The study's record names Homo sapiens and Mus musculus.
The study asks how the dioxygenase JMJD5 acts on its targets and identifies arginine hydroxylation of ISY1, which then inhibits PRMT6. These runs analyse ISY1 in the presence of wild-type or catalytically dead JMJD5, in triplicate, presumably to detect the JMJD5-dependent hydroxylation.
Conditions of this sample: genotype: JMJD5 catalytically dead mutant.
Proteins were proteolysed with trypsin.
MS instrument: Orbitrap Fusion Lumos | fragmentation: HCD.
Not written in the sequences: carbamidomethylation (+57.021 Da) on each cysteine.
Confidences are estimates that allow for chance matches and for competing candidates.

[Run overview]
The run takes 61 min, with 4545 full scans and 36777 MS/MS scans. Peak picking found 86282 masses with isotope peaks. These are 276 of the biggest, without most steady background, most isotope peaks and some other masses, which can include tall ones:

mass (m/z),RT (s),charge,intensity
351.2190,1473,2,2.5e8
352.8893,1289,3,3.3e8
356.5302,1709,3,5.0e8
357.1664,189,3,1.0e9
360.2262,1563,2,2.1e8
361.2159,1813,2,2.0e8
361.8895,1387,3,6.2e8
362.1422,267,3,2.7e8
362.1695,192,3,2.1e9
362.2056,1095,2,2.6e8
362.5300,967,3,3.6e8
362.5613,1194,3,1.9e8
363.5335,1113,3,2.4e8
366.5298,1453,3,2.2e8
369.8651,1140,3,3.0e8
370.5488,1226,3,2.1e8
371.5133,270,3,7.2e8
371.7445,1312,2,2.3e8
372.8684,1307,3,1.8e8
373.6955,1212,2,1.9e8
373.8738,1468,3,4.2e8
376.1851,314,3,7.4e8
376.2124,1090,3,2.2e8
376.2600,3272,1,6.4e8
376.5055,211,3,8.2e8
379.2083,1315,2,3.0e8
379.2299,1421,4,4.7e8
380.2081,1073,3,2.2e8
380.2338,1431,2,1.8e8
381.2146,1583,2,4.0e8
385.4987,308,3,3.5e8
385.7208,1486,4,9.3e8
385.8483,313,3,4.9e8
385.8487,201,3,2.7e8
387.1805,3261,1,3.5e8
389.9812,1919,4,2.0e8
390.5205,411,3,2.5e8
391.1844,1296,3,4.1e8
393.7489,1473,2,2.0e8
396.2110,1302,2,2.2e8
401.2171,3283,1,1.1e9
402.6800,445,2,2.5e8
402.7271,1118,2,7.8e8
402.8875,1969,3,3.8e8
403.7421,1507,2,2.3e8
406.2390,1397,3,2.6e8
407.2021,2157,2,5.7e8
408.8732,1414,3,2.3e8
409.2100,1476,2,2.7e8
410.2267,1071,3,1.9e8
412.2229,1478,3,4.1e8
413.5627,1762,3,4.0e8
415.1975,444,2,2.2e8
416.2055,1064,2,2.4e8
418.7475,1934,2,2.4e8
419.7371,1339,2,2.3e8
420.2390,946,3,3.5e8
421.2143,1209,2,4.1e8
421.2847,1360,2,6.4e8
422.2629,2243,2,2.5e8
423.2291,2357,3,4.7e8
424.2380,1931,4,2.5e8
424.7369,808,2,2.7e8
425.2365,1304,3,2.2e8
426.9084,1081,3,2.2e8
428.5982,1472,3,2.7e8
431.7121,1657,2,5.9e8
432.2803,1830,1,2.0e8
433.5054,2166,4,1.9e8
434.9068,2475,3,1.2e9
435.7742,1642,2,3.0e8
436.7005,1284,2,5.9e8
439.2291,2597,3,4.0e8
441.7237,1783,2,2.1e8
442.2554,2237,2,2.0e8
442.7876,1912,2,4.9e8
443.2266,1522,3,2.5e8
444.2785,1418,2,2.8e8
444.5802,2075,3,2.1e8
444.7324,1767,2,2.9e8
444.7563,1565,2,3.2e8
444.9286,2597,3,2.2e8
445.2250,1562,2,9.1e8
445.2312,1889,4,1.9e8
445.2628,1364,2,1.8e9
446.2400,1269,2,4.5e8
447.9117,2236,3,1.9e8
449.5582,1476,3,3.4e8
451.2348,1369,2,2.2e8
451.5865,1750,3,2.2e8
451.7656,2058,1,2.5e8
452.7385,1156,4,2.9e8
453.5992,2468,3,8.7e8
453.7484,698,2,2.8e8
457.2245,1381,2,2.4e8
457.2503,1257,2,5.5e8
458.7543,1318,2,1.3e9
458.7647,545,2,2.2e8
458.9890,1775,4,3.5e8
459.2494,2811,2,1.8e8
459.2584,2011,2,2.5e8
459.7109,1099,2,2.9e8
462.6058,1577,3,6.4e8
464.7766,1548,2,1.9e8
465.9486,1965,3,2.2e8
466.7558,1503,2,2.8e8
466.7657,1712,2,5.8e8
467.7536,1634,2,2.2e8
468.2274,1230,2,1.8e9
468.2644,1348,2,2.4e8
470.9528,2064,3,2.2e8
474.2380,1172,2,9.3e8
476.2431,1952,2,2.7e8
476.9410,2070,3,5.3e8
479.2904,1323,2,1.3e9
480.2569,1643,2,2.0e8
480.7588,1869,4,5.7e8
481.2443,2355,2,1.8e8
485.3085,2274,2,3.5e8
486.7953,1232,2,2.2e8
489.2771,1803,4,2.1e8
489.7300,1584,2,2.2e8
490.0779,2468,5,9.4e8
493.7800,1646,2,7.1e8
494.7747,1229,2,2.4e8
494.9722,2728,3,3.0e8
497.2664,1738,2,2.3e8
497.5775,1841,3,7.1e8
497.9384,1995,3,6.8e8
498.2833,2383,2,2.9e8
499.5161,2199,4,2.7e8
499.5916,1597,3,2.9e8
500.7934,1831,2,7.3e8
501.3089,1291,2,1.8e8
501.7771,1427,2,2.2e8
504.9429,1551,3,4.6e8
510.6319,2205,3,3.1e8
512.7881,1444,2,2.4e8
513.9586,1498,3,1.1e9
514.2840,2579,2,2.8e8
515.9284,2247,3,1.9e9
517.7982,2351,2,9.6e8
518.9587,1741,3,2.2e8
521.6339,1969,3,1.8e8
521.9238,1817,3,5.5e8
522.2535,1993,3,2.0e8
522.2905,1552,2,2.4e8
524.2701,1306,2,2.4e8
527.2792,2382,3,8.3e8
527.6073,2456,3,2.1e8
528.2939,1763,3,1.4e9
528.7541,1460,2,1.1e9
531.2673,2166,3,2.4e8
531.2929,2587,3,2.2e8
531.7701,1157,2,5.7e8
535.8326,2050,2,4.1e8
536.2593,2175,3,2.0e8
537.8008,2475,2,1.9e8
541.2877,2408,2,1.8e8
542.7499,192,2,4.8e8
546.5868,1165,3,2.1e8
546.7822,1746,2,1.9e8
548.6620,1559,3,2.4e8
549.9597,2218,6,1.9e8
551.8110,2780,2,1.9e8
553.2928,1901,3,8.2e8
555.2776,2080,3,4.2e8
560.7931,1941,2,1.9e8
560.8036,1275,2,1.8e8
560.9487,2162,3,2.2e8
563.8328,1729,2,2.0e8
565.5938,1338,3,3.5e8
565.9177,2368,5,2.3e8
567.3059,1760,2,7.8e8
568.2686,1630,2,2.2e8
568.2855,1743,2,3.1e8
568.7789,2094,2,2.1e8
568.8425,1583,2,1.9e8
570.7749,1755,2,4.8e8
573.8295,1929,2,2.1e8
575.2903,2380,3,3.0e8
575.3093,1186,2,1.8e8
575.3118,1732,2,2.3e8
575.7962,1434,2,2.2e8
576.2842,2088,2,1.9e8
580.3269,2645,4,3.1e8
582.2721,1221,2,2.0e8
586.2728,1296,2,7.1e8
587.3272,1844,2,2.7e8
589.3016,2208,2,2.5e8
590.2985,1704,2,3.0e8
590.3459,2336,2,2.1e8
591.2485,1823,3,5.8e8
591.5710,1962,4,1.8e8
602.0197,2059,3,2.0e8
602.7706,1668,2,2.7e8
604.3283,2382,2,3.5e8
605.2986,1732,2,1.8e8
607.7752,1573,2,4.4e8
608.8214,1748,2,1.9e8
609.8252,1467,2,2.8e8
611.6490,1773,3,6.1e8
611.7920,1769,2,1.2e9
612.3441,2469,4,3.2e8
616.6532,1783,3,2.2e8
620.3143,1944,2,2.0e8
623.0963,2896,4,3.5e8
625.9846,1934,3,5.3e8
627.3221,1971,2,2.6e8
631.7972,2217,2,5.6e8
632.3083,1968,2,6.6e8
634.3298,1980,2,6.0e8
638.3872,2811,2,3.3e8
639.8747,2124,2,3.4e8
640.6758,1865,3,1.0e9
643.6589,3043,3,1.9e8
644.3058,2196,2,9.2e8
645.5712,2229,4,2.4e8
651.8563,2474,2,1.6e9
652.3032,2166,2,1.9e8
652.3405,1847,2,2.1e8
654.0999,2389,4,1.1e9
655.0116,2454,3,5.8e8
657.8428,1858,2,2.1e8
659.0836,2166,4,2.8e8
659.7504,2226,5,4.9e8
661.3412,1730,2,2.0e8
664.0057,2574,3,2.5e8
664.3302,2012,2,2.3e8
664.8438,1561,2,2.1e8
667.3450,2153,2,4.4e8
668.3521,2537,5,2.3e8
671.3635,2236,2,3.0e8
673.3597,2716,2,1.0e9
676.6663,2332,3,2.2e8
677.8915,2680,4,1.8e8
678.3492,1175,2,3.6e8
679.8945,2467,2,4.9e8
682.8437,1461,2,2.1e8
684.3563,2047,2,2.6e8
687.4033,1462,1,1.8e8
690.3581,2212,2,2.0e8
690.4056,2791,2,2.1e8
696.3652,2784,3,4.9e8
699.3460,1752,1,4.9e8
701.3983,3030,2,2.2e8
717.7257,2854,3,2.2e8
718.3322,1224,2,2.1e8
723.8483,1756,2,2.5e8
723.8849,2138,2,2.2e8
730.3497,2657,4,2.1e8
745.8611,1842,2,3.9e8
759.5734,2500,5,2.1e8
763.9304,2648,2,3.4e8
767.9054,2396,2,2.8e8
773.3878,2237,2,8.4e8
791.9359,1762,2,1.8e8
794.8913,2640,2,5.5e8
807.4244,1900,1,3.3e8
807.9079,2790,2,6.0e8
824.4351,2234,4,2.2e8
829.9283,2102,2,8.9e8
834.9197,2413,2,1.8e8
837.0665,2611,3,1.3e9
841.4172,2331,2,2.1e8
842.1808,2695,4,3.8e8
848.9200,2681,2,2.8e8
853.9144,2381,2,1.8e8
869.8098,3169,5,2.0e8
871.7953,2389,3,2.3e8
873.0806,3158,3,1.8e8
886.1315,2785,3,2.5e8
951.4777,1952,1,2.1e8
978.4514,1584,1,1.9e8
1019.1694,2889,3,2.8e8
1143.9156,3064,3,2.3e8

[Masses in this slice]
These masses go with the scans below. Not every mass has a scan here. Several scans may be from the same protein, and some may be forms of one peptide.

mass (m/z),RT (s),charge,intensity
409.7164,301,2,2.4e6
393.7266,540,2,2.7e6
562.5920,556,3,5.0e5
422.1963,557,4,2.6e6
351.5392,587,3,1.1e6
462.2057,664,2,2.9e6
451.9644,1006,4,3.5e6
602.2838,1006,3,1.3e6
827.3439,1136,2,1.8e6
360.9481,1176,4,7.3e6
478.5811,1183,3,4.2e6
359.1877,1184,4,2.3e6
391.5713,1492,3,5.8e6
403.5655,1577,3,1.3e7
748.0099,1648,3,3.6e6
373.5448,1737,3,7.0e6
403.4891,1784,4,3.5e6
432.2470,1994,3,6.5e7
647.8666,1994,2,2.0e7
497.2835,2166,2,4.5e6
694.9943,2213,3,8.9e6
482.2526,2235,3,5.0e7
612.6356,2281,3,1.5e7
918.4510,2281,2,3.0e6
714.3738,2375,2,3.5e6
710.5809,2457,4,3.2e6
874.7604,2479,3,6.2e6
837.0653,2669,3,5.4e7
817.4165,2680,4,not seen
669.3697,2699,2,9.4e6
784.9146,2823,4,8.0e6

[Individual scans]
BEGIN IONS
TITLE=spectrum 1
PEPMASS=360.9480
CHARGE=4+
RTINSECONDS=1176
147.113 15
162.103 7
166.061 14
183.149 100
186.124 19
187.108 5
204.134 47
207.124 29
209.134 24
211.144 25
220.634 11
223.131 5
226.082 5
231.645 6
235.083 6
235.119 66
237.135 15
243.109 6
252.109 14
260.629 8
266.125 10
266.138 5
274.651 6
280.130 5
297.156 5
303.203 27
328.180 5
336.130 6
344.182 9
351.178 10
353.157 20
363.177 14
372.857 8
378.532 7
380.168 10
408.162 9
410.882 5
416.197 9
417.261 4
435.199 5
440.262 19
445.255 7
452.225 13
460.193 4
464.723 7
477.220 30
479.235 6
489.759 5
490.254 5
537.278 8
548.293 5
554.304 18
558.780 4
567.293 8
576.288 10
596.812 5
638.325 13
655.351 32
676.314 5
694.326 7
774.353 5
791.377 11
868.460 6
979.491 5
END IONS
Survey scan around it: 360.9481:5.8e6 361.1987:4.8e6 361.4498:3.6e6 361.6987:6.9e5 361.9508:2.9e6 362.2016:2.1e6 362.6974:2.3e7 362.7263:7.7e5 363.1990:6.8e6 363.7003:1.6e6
Possible peptides: not identified

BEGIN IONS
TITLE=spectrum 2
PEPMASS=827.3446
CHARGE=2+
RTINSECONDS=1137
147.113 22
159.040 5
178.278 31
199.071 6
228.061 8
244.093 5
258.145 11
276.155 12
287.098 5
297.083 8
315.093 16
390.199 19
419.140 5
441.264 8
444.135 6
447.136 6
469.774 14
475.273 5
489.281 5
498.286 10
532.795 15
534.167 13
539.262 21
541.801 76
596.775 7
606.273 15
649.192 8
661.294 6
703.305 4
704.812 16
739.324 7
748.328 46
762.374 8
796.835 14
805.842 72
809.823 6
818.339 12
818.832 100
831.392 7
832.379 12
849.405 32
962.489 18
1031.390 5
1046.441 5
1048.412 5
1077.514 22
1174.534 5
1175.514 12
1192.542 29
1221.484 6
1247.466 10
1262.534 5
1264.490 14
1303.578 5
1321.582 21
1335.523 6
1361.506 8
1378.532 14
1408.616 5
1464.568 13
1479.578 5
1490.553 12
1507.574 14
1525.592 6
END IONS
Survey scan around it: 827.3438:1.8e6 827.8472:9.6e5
Possible peptides:
- [Carbamyl]-DSSEDDISRSENEK (prob. 90%)
Source protein: ORC ubiquitin ligase 1 (OBI1, Q5W0B1)
Ion assignments: y1 147.11, y2 276.16, y3 390.20, y5 606.27, y6 762.37, y7 849.41, y8 962.49, y9 1077.51, y9++ 539.26, y10 1192.54, y10++ 596.78, y11 1321.58, y11++ 661.29, y12 1408.62, y12++ 704.81, y13++ 748.33, b1 159.04, b9 1048.41, b11 1264.49, b12 1378.53, b13 1507.57, y2-H2O 258.15, y7-H2O 831.39, y7-NH3 832.38, y10-H2O 1174.53, y10-NH3 1175.51, y11-H2O 1303.58, y13-H2O++ 739.32, b2-H2O 228.06, b3-H2O 315.09, b4-H2O 444.14, b9-NH3 1031.39, b11-NH3 1247.47, b12-NH3 1361.51, b13-NH3 1490.55, a13 1479.58, prec-H2O++ 818.34, prec-NH3++ 818.83, EN internal 244.09, SSED internal 419.14, SEDD internal 447.14

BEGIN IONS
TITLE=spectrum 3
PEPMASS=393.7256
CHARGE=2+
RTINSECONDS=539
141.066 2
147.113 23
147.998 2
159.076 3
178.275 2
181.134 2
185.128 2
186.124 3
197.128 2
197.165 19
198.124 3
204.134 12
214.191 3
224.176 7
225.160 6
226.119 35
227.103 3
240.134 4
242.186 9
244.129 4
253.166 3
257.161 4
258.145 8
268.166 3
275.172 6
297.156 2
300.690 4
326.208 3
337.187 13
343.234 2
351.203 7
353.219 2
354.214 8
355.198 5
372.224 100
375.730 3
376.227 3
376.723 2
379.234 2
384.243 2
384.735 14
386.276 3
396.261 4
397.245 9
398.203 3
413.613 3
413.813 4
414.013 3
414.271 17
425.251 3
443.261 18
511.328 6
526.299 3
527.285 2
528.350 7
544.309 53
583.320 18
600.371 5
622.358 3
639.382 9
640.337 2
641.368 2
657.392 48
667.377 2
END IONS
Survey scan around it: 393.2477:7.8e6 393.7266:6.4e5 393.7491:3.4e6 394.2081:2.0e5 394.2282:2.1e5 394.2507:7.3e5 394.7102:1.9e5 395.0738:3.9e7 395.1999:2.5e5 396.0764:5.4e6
Possible peptides:
- IRTPDGK (prob. 75%)
Source protein: Centrosome-associated protein 350 (CEP350, Q5VT06), if the peptide is right
Ion assignments: y1 147.11, y2 204.13, y6++ 337.19, b5 583.32, b6 640.34, y2-H2O 186.12, y4-H2O 398.20, b2-NH3 253.17, b3-NH3 354.21
Probable second peptide in the scan: KLTAPQK/2 at m/z 393.25, with b2 242.19, y2 275.17, b3 343.23, y3 372.22, b4 414.27, y4 443.26, y5 544.31, b6 639.38, y6 657.39

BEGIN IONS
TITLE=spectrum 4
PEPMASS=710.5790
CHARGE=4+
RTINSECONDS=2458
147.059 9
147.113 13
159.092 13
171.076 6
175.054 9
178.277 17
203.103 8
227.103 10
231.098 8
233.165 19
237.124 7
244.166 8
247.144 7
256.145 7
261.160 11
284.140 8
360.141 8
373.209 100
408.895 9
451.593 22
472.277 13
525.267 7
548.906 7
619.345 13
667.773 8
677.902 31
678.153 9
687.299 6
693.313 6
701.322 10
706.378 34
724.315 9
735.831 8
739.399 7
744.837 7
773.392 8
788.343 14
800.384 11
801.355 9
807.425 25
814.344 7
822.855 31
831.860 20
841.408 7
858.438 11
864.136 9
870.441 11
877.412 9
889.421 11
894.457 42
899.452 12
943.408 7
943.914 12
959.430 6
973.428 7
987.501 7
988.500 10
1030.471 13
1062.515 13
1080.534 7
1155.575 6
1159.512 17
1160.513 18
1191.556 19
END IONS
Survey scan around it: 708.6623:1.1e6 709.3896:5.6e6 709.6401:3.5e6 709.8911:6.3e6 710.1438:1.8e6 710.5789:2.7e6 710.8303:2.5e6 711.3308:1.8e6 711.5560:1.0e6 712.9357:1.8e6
Possible peptides:
- [Carbamyl]-MSSEMHSLHNHLQSPWSTSFVPEK (prob. 85%)
Source protein: ORC ubiquitin ligase 1 (OBI1, Q5W0B1)
Ion assignments: y1 147.11, y3 373.21, y4 472.28, y5 619.35, y6 706.38, y7 807.43, y8 894.46, y9 1080.53, b1 175.05, b11++ 667.77, b12++ 724.32, b13++ 788.34, b14++ 831.86, b16++ 973.43, b14-H2O++ 822.86, a1 147.06, PE internal 227.10, FV internal 247.14, PW-CO internal 256.15, PW internal 284.14, immonium W 159.09

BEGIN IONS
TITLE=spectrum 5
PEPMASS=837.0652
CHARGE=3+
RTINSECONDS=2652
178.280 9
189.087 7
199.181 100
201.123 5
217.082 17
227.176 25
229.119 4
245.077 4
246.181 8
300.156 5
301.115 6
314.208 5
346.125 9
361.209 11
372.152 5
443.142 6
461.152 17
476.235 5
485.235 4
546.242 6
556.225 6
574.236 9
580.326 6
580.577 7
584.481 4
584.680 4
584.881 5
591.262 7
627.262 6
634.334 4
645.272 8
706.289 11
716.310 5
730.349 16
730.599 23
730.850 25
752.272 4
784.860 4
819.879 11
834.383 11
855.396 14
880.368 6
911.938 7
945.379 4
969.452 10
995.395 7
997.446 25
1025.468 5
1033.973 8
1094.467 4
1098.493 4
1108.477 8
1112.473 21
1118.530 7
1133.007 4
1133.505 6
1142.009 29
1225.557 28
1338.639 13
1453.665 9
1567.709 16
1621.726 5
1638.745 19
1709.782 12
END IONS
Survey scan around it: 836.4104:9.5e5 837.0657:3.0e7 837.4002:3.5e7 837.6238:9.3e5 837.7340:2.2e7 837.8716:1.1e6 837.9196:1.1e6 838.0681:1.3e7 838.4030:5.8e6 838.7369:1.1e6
Possible peptides: no peptide assigned

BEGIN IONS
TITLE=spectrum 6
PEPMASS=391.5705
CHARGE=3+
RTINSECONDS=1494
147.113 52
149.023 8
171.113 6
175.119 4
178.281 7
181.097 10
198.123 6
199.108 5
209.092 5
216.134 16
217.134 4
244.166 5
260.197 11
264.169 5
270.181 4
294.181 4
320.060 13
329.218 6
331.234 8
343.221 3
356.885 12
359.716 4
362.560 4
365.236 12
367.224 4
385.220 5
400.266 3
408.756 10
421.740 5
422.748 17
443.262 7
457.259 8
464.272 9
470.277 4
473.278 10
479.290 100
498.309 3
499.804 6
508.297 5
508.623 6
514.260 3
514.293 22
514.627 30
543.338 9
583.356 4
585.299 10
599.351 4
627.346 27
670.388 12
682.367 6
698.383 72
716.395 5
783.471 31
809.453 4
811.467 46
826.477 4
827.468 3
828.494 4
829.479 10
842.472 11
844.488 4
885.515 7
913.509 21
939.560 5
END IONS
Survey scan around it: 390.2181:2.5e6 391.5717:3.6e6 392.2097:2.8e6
Possible peptides:
- SKLDRIEALK (prob. 99%)
Source protein: Centrosome-associated protein 350 (CEP350, Q5VT06)
Ion assignments: y1 147.11, y2 260.20, y3 331.23, y6++ 365.24, y7 844.49, y7++ 422.75, y8++ 479.29, y9++ 543.34, y9+++ 362.56, b2 216.13, b3 329.22, b7 842.47, b7++ 421.74, b8 913.51, b8++ 457.26, y7-H2O 826.48, y7-NH3 827.47, y8-H2O 939.56, b2-H2O 198.12, b2-NH3 199.11, a8 885.52, LDR internal 385.22, DRIE internal 514.26

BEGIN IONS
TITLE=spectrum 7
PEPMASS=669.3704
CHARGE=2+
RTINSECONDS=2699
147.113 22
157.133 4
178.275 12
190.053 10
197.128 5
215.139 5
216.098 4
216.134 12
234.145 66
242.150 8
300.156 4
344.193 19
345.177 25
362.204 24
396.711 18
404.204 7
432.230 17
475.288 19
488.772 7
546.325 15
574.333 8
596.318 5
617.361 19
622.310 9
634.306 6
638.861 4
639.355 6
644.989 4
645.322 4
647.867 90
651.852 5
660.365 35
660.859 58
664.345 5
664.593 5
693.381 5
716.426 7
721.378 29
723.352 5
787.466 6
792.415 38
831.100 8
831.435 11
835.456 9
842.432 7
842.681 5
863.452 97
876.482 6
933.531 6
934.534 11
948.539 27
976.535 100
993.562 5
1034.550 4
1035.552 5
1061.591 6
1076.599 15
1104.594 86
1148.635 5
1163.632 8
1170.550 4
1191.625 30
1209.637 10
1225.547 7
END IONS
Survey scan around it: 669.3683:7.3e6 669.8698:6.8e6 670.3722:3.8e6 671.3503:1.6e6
Possible peptides:
- [Carbamyl]-FGRFAVAALQSK (prob. 85%)
Source protein: ORC ubiquitin ligase 1 (OBI1, Q5W0B1)
Ion assignments: y1 147.11, y2 234.15, y3 362.20, y4 475.29, y5 546.33, y6 617.36, y7 716.43, y8 787.47, y9 934.53, y11++ 574.33, b3 404.20, b5 622.31, b6 721.38, b7 792.42, b7++ 396.71, b8 863.45, b8++ 432.23, b9 976.54, b9++ 488.77, b10 1104.59, b11 1191.63, b11++ 596.32, y2-H2O 216.13, y3-H2O 344.19, y3-NH3 345.18, a6 693.38, a8 835.46, a9 948.54, a10 1076.60, a11 1163.63, prec-H2O++ 660.37, prec-NH3++ 660.86, QS internal 216.10, LQ internal 242.15

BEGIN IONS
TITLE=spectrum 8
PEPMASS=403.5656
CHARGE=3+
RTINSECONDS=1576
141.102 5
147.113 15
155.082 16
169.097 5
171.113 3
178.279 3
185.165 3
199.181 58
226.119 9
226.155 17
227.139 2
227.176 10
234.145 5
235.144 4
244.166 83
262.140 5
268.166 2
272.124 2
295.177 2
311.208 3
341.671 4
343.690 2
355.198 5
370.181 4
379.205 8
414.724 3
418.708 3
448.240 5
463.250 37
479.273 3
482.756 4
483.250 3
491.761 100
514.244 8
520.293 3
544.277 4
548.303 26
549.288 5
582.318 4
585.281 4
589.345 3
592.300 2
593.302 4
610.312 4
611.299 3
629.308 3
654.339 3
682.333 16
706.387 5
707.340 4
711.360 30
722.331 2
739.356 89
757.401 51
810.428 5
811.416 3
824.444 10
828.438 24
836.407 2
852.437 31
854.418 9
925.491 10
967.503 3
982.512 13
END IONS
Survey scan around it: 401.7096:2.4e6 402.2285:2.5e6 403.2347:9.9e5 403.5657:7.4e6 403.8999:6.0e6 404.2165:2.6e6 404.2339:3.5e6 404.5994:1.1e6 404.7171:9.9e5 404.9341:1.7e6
Possible peptides:
- ILGPAPRMEPK (prob. 99%)
Source protein: Centrosome-associated protein 350 (CEP350, Q5VT06)
Ion assignments: y1 147.11, y2 244.17, y6 757.40, y6++ 379.21, y7 828.44, y7++ 414.72, y8 925.49, y8++ 463.25, y9 982.51, y9++ 491.76, y10++ 548.30, b2 227.18, y2-H2O 226.16, y2-NH3 227.14, y3-H2O 355.20, y7-H2O 810.43, y7-NH3 811.42, y9-H2O++ 482.76, y9-NH3++ 483.25, a2 199.18, PA-CO internal 141.10, GP internal 155.08, PA internal 169.10, LG internal 171.11, GPA internal 226.12, LGP internal 268.17, PRME internal 514.24, PRMEP internal 611.30, PAPRME internal 682.33

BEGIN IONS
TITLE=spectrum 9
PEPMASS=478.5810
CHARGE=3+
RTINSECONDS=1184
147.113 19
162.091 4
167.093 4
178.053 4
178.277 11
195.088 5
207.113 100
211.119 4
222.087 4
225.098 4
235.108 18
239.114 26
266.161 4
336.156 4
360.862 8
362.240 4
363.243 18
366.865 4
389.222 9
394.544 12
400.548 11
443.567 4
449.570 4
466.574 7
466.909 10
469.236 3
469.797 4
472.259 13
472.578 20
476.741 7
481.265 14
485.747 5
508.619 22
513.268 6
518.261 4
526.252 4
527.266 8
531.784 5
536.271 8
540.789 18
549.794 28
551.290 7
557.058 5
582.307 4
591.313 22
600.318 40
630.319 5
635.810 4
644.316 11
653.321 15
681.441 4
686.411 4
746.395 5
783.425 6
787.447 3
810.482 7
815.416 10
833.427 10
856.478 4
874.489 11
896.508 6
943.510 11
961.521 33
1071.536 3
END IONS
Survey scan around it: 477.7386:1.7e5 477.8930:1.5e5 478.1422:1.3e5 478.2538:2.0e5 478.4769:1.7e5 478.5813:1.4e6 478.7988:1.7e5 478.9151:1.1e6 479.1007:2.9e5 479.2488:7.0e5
Possible peptides:
- SFTHSSTFRVHK (prob. 99%)
Source protein: Zinc finger protein 552 (ZNF552, Q9H707)
Ion assignments: y1 147.11, y5 686.41, y7 874.49, y8 961.52, y8++ 481.27, y9++ 549.79, y9+++ 366.87, y10++ 600.32, y10+++ 400.55, y11+++ 449.57, b2 235.11, b3 336.16, b9++ 526.25, b11++ 644.32, y2-H2O 266.16, y7-H2O 856.48, y8-H2O 943.51, y8-H2O++ 472.26, y9-H2O++ 540.79, y10-H2O++ 591.31, a2 207.11, prec-H2O+++ 472.58, TH-CO internal 211.12, HS internal 225.10, TH internal 239.11

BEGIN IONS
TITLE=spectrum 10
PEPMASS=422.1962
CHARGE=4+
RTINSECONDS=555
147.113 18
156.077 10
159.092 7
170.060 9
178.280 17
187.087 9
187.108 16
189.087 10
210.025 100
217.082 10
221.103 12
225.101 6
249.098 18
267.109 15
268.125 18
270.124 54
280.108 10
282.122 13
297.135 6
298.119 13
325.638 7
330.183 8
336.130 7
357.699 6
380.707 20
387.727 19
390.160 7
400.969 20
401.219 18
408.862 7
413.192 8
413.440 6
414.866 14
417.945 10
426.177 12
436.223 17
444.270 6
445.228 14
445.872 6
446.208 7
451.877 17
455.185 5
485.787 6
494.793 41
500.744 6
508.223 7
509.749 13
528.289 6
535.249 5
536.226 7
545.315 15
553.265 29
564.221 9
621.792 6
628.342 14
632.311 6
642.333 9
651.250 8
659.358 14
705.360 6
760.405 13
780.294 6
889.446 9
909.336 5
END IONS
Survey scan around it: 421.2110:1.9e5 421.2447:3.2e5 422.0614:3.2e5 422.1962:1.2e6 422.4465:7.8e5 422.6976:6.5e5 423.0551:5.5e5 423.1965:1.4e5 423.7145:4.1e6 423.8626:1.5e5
Possible peptides:
- QWEHSEETNGRGQK (prob. 99%)
Source protein: Centrosome-associated protein 350 (CEP350, Q5VT06)
Ion assignments: y1 147.11, y5 545.32, y6 659.36, y6++ 330.18, y7 760.41, y7++ 380.71, y8 889.45, y8++ 445.23, y9++ 509.75, y10++ 553.27, y11++ 621.79, y11+++ 414.87, y5-NH3 528.29, y6-NH3 642.33, y8-H2O++ 436.22, y9-H2O++ 500.74, b2-H2O 297.14, b2-NH3 298.12, b3-H2O 426.18, b4-NH3 564.22, b4-H2O++ 282.12, b5-NH3 651.25, b5-H2O++ 325.64, b6-NH3 780.29, b6-H2O++ 390.16, b7-NH3 909.34, immonium W 159.09

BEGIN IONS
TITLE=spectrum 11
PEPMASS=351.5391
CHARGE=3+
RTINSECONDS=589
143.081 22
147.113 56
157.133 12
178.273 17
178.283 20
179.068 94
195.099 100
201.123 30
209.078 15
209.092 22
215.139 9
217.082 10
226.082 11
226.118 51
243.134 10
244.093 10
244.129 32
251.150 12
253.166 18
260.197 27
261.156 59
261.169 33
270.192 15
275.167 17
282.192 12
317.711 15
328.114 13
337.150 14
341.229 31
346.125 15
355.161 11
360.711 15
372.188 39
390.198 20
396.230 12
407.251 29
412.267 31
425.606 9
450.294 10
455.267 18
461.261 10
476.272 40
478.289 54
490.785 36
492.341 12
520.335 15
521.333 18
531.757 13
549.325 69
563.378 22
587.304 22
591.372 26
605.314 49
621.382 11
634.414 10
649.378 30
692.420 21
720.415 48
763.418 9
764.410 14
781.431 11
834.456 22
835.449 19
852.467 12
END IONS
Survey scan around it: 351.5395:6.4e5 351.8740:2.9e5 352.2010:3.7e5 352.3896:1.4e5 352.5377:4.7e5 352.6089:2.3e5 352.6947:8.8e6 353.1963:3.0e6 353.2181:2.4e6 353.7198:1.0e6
Possible peptides:
- AALRHIENK as its M+1 isotope (prob. 99%)
Source protein: Centrosome-associated protein 350 (CEP350, Q5VT06)
Ion assignments: y1 147.11, y2 261.16, y3 390.20, y7++ 455.27, y8++ 490.79, b2 143.08, b4 412.27, b5 549.33, b5++ 275.17, b7++ 396.23, y2-NH3 244.13, y3-H2O 372.19, a5 521.33, ALR internal 341.23, LRH internal 407.25, ALRH internal 478.29, LRHI internal 520.34

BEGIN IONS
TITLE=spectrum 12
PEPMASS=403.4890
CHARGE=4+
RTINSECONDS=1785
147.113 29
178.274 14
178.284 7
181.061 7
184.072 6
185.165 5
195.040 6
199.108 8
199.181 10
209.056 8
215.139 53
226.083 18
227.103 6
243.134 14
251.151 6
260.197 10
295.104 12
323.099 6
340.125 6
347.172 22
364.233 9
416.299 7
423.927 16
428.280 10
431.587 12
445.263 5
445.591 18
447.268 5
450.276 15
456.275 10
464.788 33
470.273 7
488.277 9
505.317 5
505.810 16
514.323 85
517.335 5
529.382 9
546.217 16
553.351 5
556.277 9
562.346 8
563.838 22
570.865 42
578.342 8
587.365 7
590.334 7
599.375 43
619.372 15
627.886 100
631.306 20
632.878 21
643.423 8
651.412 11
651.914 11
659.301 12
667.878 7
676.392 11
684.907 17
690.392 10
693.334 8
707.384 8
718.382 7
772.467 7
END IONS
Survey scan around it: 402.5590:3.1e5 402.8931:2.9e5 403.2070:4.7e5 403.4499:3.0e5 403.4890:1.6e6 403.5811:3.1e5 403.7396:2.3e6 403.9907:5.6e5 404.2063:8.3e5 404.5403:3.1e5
Possible peptides:
- LENGGLVRENLRLK (prob. 99%)
Source protein: ORC ubiquitin ligase 1 (OBI1, Q5W0B1)
Ion assignments: y1 147.11, y2 260.20, y3 416.30, y4 529.38, y5 643.42, y6 772.47, y7++ 464.79, y8++ 514.32, y9++ 570.87, y10++ 599.38, y11++ 627.89, y12++ 684.91, b2 243.13, y7-NH3++ 456.28, y8-H2O++ 505.32, y8-NH3++ 505.81, y9-NH3++ 562.35, y11-NH3++ 619.37, y12-NH3++ 676.39, a2 215.14

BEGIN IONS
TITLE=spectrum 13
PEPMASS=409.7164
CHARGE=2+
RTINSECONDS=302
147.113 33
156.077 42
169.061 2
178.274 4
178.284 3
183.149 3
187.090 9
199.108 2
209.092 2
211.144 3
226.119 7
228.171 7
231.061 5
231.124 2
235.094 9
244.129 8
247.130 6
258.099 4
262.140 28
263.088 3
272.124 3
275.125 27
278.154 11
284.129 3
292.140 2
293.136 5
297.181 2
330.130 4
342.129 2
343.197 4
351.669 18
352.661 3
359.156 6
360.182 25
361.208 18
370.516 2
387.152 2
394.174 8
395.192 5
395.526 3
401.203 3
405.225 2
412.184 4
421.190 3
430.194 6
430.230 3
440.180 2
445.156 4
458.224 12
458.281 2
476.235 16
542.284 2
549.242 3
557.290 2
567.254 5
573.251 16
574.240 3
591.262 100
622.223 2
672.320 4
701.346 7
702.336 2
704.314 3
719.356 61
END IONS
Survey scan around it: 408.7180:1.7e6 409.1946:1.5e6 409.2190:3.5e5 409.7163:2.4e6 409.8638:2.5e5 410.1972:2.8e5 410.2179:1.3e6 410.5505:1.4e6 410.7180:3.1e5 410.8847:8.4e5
Possible peptides:
- VKDDVDK (prob. 99%)
Source protein: ORC ubiquitin ligase 1 (OBI1, Q5W0B1)
Ion assignments: y1 147.11, y2 262.14, y3 361.21, y4 476.24, y5 591.26, y6 719.36, y6++ 360.18, b2 228.17, b3 343.20, b4 458.22, b5 557.29, b6 672.32, y2-H2O 244.13, y5-H2O 573.25, y5-NH3 574.24, y6-H2O 701.35, y6-NH3 702.34, y6-NH3++ 351.67, b2-NH3 211.14, a4 430.23, prec-NH3++ 401.20, DD internal 231.06, DDV internal 330.13, KDD internal 359.16, DDVD internal 445.16

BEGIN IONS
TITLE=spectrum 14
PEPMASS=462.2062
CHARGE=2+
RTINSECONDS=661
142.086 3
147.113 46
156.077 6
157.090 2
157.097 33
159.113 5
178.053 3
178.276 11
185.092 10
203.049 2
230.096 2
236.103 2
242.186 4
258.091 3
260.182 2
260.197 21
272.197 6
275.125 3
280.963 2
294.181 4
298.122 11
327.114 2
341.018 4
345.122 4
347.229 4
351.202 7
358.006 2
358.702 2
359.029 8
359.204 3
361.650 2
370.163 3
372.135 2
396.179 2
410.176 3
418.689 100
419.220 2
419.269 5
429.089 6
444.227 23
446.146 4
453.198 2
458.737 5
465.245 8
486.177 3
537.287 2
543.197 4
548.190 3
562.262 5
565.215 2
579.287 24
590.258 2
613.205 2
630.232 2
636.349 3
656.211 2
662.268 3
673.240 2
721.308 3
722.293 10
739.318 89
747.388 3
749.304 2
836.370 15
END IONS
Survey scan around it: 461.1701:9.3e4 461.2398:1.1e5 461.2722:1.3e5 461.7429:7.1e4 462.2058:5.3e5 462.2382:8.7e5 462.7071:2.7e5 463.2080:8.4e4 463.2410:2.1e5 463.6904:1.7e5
Possible peptides:
- SPCNNGFK (prob. 99%)
Source protein: ORC ubiquitin ligase 1 (OBI1, Q5W0B1)
Ion assignments: y1 147.11, y2 294.18, y3 351.20, y4 465.25, y5 579.29, y6 739.32, y6++ 370.16, y7 836.37, y7++ 418.69, b2 185.09, b3 345.12, b6 630.23, y5-NH3 562.26, y6-NH3 722.29, y6-NH3++ 361.65, y7-NH3++ 410.18, b3-H2O 327.11, b6-NH3 613.21, a2 157.10, prec-H2O++ 453.20, PC-CO internal 230.10, PC internal 258.09, PCN internal 372.14, CNNG internal 446.15, PCNN internal 486.18, PCNNG internal 543.20

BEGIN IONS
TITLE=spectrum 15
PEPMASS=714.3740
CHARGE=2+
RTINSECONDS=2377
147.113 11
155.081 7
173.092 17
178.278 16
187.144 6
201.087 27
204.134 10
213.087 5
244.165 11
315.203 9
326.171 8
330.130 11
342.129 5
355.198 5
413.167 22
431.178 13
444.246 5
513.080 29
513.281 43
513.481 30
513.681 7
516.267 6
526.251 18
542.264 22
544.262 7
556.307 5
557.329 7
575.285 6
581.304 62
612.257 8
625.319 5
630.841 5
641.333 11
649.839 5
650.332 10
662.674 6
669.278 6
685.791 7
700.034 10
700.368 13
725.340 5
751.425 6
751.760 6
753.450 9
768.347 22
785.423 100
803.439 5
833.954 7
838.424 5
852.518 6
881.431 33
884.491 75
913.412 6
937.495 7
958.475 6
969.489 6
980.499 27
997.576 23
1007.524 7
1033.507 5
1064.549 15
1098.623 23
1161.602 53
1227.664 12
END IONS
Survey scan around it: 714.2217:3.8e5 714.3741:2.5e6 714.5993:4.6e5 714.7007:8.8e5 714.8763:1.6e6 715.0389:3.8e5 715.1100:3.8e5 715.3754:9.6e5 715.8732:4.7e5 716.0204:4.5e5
Possible peptides:
- AEETIVPLMAEPK (prob. 99%)
Source protein: Centrosome-associated protein 350 (CEP350, Q5VT06)
Ion assignments: y1 147.11, y2 244.17, y4 444.25, y5 575.29, y7 785.42, y8 884.49, y9 997.58, y10 1098.62, y11 1227.66, b2 201.09, b3 330.13, b4 431.18, b5 544.26, y3-H2O 355.20, b4-H2O 413.17, b5-H2O 526.25, b6-H2O 625.32, a2 173.09, a5 516.27, PLMAE internal 542.26

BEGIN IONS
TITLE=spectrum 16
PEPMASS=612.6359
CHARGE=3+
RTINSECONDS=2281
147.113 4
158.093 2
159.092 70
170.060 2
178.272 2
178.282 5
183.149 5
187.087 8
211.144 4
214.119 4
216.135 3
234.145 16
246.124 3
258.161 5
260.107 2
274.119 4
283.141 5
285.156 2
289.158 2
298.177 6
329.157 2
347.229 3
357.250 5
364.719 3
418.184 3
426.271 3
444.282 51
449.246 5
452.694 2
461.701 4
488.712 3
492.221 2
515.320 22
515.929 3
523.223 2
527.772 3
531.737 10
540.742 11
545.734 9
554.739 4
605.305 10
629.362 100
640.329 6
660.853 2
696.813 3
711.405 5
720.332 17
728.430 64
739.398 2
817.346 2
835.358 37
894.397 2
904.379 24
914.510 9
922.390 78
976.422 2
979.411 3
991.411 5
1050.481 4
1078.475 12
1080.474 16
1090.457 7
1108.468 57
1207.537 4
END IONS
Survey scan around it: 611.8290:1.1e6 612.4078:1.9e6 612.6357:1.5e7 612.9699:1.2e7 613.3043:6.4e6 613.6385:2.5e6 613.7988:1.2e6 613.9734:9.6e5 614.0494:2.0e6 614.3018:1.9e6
Possible peptides:
- DGRYLDDSWVNAPISK (prob. 99%)
Source protein: Centrosome-associated protein 350 (CEP350, Q5VT06)
Ion assignments: y1 147.11, y2 234.15, y3 347.23, y4 444.28, y5 515.32, y5++ 258.16, y6 629.36, y7 728.43, y7++ 364.72, y8 914.51, b3 329.16, b4 492.22, b5 605.31, b6 720.33, b7 835.36, b7++ 418.18, b8 922.39, b8++ 461.70, b9 1108.47, b9++ 554.74, b10 1207.54, b12++ 696.81, y2-H2O 216.14, y4-H2O 426.27, y7-NH3 711.41, y8-NH3++ 449.25, b7-H2O 817.35, b8-H2O 904.38, b8-H2O++ 452.69, b9-H2O 1090.46, b9-H2O++ 545.73, a8 894.40, a9 1080.47, PI-CO internal 183.15, PI internal 211.14, VN internal 214.12, SW-CO internal 246.12, SW internal 274.12, NAP internal 283.14, VNA internal 285.16, PIS internal 298.18, immonium W 159.09

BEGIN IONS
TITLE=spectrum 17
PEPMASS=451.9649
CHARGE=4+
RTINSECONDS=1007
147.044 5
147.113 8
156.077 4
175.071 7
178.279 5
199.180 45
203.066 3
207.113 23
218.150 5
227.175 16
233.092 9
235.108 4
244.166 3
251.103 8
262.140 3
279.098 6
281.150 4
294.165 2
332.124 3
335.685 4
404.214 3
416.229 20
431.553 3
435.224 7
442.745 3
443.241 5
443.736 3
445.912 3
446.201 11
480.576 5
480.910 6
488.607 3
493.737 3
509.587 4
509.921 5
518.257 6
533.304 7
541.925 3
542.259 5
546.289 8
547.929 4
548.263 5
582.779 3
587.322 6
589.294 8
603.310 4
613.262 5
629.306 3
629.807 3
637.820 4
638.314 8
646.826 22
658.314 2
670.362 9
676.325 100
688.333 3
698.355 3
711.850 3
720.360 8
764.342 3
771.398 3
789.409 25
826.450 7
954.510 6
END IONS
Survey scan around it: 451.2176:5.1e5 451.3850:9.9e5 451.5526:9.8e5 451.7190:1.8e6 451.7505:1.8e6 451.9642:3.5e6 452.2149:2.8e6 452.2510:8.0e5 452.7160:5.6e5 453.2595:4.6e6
Possible peptides:
- YDSFSNHQGVHTREK (prob. 99%)
Source protein: Zinc finger protein 552 (ZNF552, Q9H707)
Ion assignments: y1 147.11, y4 533.30, y5 670.36, y5++ 335.69, y7 826.45, y8 954.51, y9++ 546.29, y10++ 603.31, y11++ 646.83, y11+++ 431.55, y12++ 720.36, y12+++ 480.58, y13+++ 509.59, y14+++ 547.93, b2 279.10, y11-H2O++ 637.82, y11-NH3++ 638.31, y12-NH3++ 711.85, a2 251.10, y12+++ isotope 480.91, y13+++ isotope 509.92, y14+++ isotope 548.26

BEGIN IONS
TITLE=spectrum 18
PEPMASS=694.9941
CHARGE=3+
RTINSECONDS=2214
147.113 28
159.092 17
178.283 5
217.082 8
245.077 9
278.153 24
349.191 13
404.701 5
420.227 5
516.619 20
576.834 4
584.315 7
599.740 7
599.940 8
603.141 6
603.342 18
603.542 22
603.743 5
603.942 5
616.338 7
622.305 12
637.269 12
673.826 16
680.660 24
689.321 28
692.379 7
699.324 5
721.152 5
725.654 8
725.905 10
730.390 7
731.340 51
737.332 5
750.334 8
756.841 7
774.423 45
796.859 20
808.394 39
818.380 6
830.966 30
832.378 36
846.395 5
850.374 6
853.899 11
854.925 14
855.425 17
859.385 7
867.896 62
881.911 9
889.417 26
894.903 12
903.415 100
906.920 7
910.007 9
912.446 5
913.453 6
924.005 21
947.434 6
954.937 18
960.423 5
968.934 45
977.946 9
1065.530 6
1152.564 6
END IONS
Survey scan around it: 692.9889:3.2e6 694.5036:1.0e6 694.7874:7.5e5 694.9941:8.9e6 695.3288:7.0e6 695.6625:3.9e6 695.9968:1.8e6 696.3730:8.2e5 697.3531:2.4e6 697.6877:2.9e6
Possible peptides:
- [Carbamyl]-ARLAEQAERYDDMAAAMK (prob. 40%)
Source protein: 14-3-3 protein gamma (YWHAG, P61981), if the peptide is right
Ion assignments: y1 147.11, y2 278.15, y3 349.19, y4 420.23, y6 622.31, y7 737.33, y13++ 750.33, y15++ 850.37, y16++ 906.92, b5 584.32, b8 912.45, b11++ 673.83, b12++ 731.34, b13++ 796.86, b14++ 832.38, b15++ 867.90, b16++ 903.42, b17++ 968.93, b15-NH3++ 859.39, b16-NH3++ 894.90, b17-NH3++ 960.42, prec-NH3+++ 689.32

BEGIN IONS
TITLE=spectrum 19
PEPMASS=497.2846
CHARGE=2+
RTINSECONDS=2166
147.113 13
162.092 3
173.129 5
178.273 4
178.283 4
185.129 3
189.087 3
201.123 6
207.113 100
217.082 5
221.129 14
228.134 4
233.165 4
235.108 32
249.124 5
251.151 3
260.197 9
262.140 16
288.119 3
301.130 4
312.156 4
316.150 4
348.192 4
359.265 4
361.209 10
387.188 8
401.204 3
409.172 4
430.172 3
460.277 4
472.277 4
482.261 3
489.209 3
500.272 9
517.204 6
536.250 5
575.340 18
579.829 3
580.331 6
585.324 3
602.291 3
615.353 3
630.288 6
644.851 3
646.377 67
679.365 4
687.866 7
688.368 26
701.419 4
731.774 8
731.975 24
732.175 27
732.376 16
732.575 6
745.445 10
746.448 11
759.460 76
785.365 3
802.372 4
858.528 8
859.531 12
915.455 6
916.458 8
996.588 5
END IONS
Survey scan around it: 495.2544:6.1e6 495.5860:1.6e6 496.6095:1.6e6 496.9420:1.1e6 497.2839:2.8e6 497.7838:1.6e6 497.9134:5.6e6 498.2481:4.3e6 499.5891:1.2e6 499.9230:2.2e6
Possible peptides:
- SFIASEVLK (prob. 99%)
Source protein: Centrosome-associated protein 350 (CEP350, Q5VT06)
Ion assignments: y1 147.11, y2 260.20, y3 359.27, y5 575.34, y6 646.38, y7 759.46, b2 235.11, b3 348.19, a2 207.11, IA internal 185.13, SE-CO internal 189.09, SE internal 217.08, ASE internal 288.12, SEV internal 316.15, ASEV internal 387.19, IASE internal 401.20

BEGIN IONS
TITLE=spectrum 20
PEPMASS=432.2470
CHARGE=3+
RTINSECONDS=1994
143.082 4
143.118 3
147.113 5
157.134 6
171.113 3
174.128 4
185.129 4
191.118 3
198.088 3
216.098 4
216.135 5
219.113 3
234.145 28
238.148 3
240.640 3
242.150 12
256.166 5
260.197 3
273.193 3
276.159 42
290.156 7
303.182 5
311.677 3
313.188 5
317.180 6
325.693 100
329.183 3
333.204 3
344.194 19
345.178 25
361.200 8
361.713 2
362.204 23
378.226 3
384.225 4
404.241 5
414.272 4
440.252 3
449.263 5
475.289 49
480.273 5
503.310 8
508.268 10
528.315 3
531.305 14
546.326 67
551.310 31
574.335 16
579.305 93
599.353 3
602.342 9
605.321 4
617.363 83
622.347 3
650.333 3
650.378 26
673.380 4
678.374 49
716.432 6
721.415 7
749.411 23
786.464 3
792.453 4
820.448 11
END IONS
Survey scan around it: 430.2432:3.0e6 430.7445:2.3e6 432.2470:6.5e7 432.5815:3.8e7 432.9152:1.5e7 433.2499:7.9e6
Relative to scan 7, the neutral mass is about 43.01 Da lighter. Recurring here: scan 7's y1, y2, y3, y4, y5, y6, y7 and y11++. Shifted by that mass: scan 7's b3 to 361.20, b5 to 579.31, b6 to 678.37, b7 to 749.41, b8 to 820.45.
Possible peptides:
- FGRFAVAALQSK (prob. 99%)
Source protein: ORC ubiquitin ligase 1 (OBI1, Q5W0B1)
Ion assignments: y1 147.11, y2 234.15, y3 362.20, y4 475.29, y4++ 238.15, y5 546.33, y6 617.36, y7 716.43, y11++ 574.34, b3 361.20, b4 508.27, b5 579.31, b5++ 290.16, b6 678.37, b7 749.41, b8 820.45, y2-H2O 216.14, y3-H2O 344.19, y3-NH3 345.18, y5-H2O 528.32, y6-H2O 599.35, a3 333.20, a4 480.27, a5 551.31, a6 650.38, a7 721.42, a8 792.45, AA internal 143.08, AV-CO internal 143.12, AL-CO internal 157.13, AV internal 171.11, AL internal 185.13, FA-CO internal 191.12, QS-H2O internal 198.09, QS internal 216.10, FA internal 219.11, LQ internal 242.15, AAL internal 256.17, ALQ internal 313.19, LQS internal 329.18, AALQ internal 384.23

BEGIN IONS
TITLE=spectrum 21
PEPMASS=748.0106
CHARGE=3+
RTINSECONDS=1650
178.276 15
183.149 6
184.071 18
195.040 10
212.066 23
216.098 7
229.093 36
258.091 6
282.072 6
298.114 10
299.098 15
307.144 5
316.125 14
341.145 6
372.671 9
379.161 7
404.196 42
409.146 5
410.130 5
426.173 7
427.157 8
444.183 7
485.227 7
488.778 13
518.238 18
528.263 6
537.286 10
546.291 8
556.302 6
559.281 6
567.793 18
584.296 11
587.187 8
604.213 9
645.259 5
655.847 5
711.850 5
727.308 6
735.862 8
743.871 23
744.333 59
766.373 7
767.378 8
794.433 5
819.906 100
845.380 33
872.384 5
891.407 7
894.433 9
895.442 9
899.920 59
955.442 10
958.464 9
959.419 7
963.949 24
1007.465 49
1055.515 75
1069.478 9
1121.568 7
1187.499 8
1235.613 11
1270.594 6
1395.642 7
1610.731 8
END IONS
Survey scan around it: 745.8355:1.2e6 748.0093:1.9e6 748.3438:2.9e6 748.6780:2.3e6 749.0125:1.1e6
Possible peptides:
- NNSQCPACRVPITPENPCK (prob. 99%)
Source protein: ORC ubiquitin ligase 1 (OBI1, Q5W0B1)
Ion assignments: y2 307.14, y3 404.20, y4 518.24, y6 744.33, y6++ 372.67, y7 845.38, y8 958.46, y9 1055.52, y9++ 528.26, y11++ 655.85, y12++ 735.86, y14++ 819.91, y15++ 899.92, y16++ 963.95, y17++ 1007.47, b2 229.09, b3 316.13, b4 444.18, b5 604.21, b10 1187.50, y6-NH3 727.31, y15-NH3++ 891.41, y16-NH3++ 955.44, b2-NH3 212.07, b3-H2O 298.11, b3-NH3 299.10, b4-H2O 426.17, b4-NH3 427.16, b5-NH3 587.19, SQ internal 216.10, CP internal 258.09, PEN internal 341.15, PACR internal 485.23, PACRV internal 584.30

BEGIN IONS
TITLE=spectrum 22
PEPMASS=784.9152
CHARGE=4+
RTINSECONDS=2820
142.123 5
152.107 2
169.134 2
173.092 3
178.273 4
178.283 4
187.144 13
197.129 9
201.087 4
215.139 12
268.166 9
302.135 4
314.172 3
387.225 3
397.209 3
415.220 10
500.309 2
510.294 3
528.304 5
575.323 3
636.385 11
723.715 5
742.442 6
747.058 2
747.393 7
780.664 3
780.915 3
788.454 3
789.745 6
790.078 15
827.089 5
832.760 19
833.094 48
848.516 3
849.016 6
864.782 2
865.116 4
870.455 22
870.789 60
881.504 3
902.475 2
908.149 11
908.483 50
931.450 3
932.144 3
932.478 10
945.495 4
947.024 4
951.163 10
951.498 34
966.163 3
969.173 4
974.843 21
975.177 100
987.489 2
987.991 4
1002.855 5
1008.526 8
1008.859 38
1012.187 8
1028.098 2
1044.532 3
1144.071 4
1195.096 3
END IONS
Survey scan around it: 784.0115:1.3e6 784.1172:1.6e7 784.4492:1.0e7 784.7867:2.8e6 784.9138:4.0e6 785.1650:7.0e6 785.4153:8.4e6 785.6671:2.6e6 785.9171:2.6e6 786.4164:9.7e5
Possible peptides: not identified

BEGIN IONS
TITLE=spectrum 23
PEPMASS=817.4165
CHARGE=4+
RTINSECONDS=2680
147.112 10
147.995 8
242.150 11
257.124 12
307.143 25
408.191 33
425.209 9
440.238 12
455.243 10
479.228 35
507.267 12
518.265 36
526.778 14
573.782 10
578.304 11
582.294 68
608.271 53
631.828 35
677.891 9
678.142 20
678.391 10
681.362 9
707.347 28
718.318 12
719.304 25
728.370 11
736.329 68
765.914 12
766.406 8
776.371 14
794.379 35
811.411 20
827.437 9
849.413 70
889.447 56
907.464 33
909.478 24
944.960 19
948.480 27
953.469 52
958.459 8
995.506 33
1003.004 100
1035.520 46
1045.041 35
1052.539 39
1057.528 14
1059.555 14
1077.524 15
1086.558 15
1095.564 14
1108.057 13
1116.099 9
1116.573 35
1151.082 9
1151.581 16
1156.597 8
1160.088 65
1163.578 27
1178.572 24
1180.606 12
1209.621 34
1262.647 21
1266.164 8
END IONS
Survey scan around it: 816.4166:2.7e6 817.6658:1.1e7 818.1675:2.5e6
Possible peptides:
- AAQVHAESLQQVVQSQREVTEVLQEATCK (prob. 99%)
Source protein: Centrosome-associated protein 350 (CEP350, Q5VT06)
Ion assignments: y1 147.11, y2 307.14, y3 408.19, y4 479.23, y5 608.27, y6 736.33, y7 849.41, y7++ 425.21, y8 948.48, y9 1077.52, y10 1178.57, y15++ 889.45, y16++ 953.47, y17++ 1003.00, y18++ 1052.54, y19++ 1116.57, y20++ 1180.61, b5 507.27, b6 578.30, b7 707.35, b8 794.38, b9 907.46, b10 1035.52, b10++ 518.27, b11 1163.58, b11++ 582.29, b12 1262.65, b12++ 631.83, b13++ 681.36, b18++ 995.51, b19++ 1045.04, b20++ 1095.56, b21++ 1160.09, b22++ 1209.62, b23++ 1266.16, y6-H2O 718.32, y6-NH3 719.30, y16-NH3++ 944.96, y19-NH3++ 1108.06, b8-H2O 776.37, b11-NH3++ 573.78, b20-H2O++ 1086.56, b21-H2O++ 1151.08, b21-NH3++ 1151.58, LQ internal 242.15, QQ internal 257.12

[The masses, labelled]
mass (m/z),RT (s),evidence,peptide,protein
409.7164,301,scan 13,VKDDVDK,OBI1
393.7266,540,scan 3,IRTPDGK (uncertain),"CEP350, if the peptide is right"
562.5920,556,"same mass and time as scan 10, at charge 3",QWEHSEETNGRGQK,CEP350
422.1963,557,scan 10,QWEHSEETNGRGQK,CEP350
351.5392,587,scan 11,AALRHIENK as its M+1 isotope,CEP350
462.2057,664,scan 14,SPCNNGFK,OBI1
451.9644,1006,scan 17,YDSFSNHQGVHTREK,ZNF552
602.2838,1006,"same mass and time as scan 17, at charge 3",YDSFSNHQGVHTREK,ZNF552
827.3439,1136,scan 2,[Carbamyl]-DSSEDDISRSENEK,OBI1
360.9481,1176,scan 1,unknown,-
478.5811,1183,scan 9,SFTHSSTFRVHK,ZNF552
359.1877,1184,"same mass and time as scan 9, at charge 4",SFTHSSTFRVHK,ZNF552
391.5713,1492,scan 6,SKLDRIEALK,CEP350
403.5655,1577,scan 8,ILGPAPRMEPK,CEP350
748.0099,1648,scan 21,NNSQCPACRVPITPENPCK,OBI1
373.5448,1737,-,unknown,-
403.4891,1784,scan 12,LENGGLVRENLRLK,OBI1
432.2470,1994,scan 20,FGRFAVAALQSK,OBI1
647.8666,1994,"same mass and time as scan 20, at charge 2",FGRFAVAALQSK,OBI1
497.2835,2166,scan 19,SFIASEVLK,CEP350
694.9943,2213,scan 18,[Carbamyl]-ARLAEQAERYDDMAAAMK (only a guess),"YWHAG, if the peptide is right"
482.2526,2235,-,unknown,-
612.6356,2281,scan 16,DGRYLDDSWVNAPISK,CEP350
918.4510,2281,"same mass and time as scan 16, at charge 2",DGRYLDDSWVNAPISK,CEP350
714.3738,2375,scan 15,AEETIVPLMAEPK,CEP350
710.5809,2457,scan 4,[Carbamyl]-MSSEMHSLHNHLQSPWSTSFVPEK,OBI1
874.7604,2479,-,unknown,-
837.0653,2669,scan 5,unknown,-
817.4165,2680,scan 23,AAQVHAESLQQVVQSQREVTEVLQEATCK,CEP350
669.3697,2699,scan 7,[Carbamyl]-FGRFAVAALQSK,OBI1
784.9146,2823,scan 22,unknown,-

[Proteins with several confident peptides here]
- Scans 2, 4, 7, 12, 13, 14, 20 and 21: 7 peptides of ORC ubiquitin ligase 1 (OBI1, Q5W0B1). These scans cover residues 48-66, 174-180, 190-203, 214-225, 441-454, 553-560 and 675-698 of its 726 residues.
- Scans 6, 8, 10, 11, 15, 16, 19 and 23: 8 peptides of Centrosome-associated protein 350 (CEP350, Q5VT06). These scans cover residues 39-47, 79-94, 292-305, 436-446, 820-829, 1405-1433, 2891-2903 and 3023-3031 of its 3117 residues. Scan 3 may belong here too.
- Scans 9 and 17: 2 peptides of Zinc finger protein 552 (ZNF552, Q9H707). These scans cover residues 252-266 and 332-343 of its 407 residues.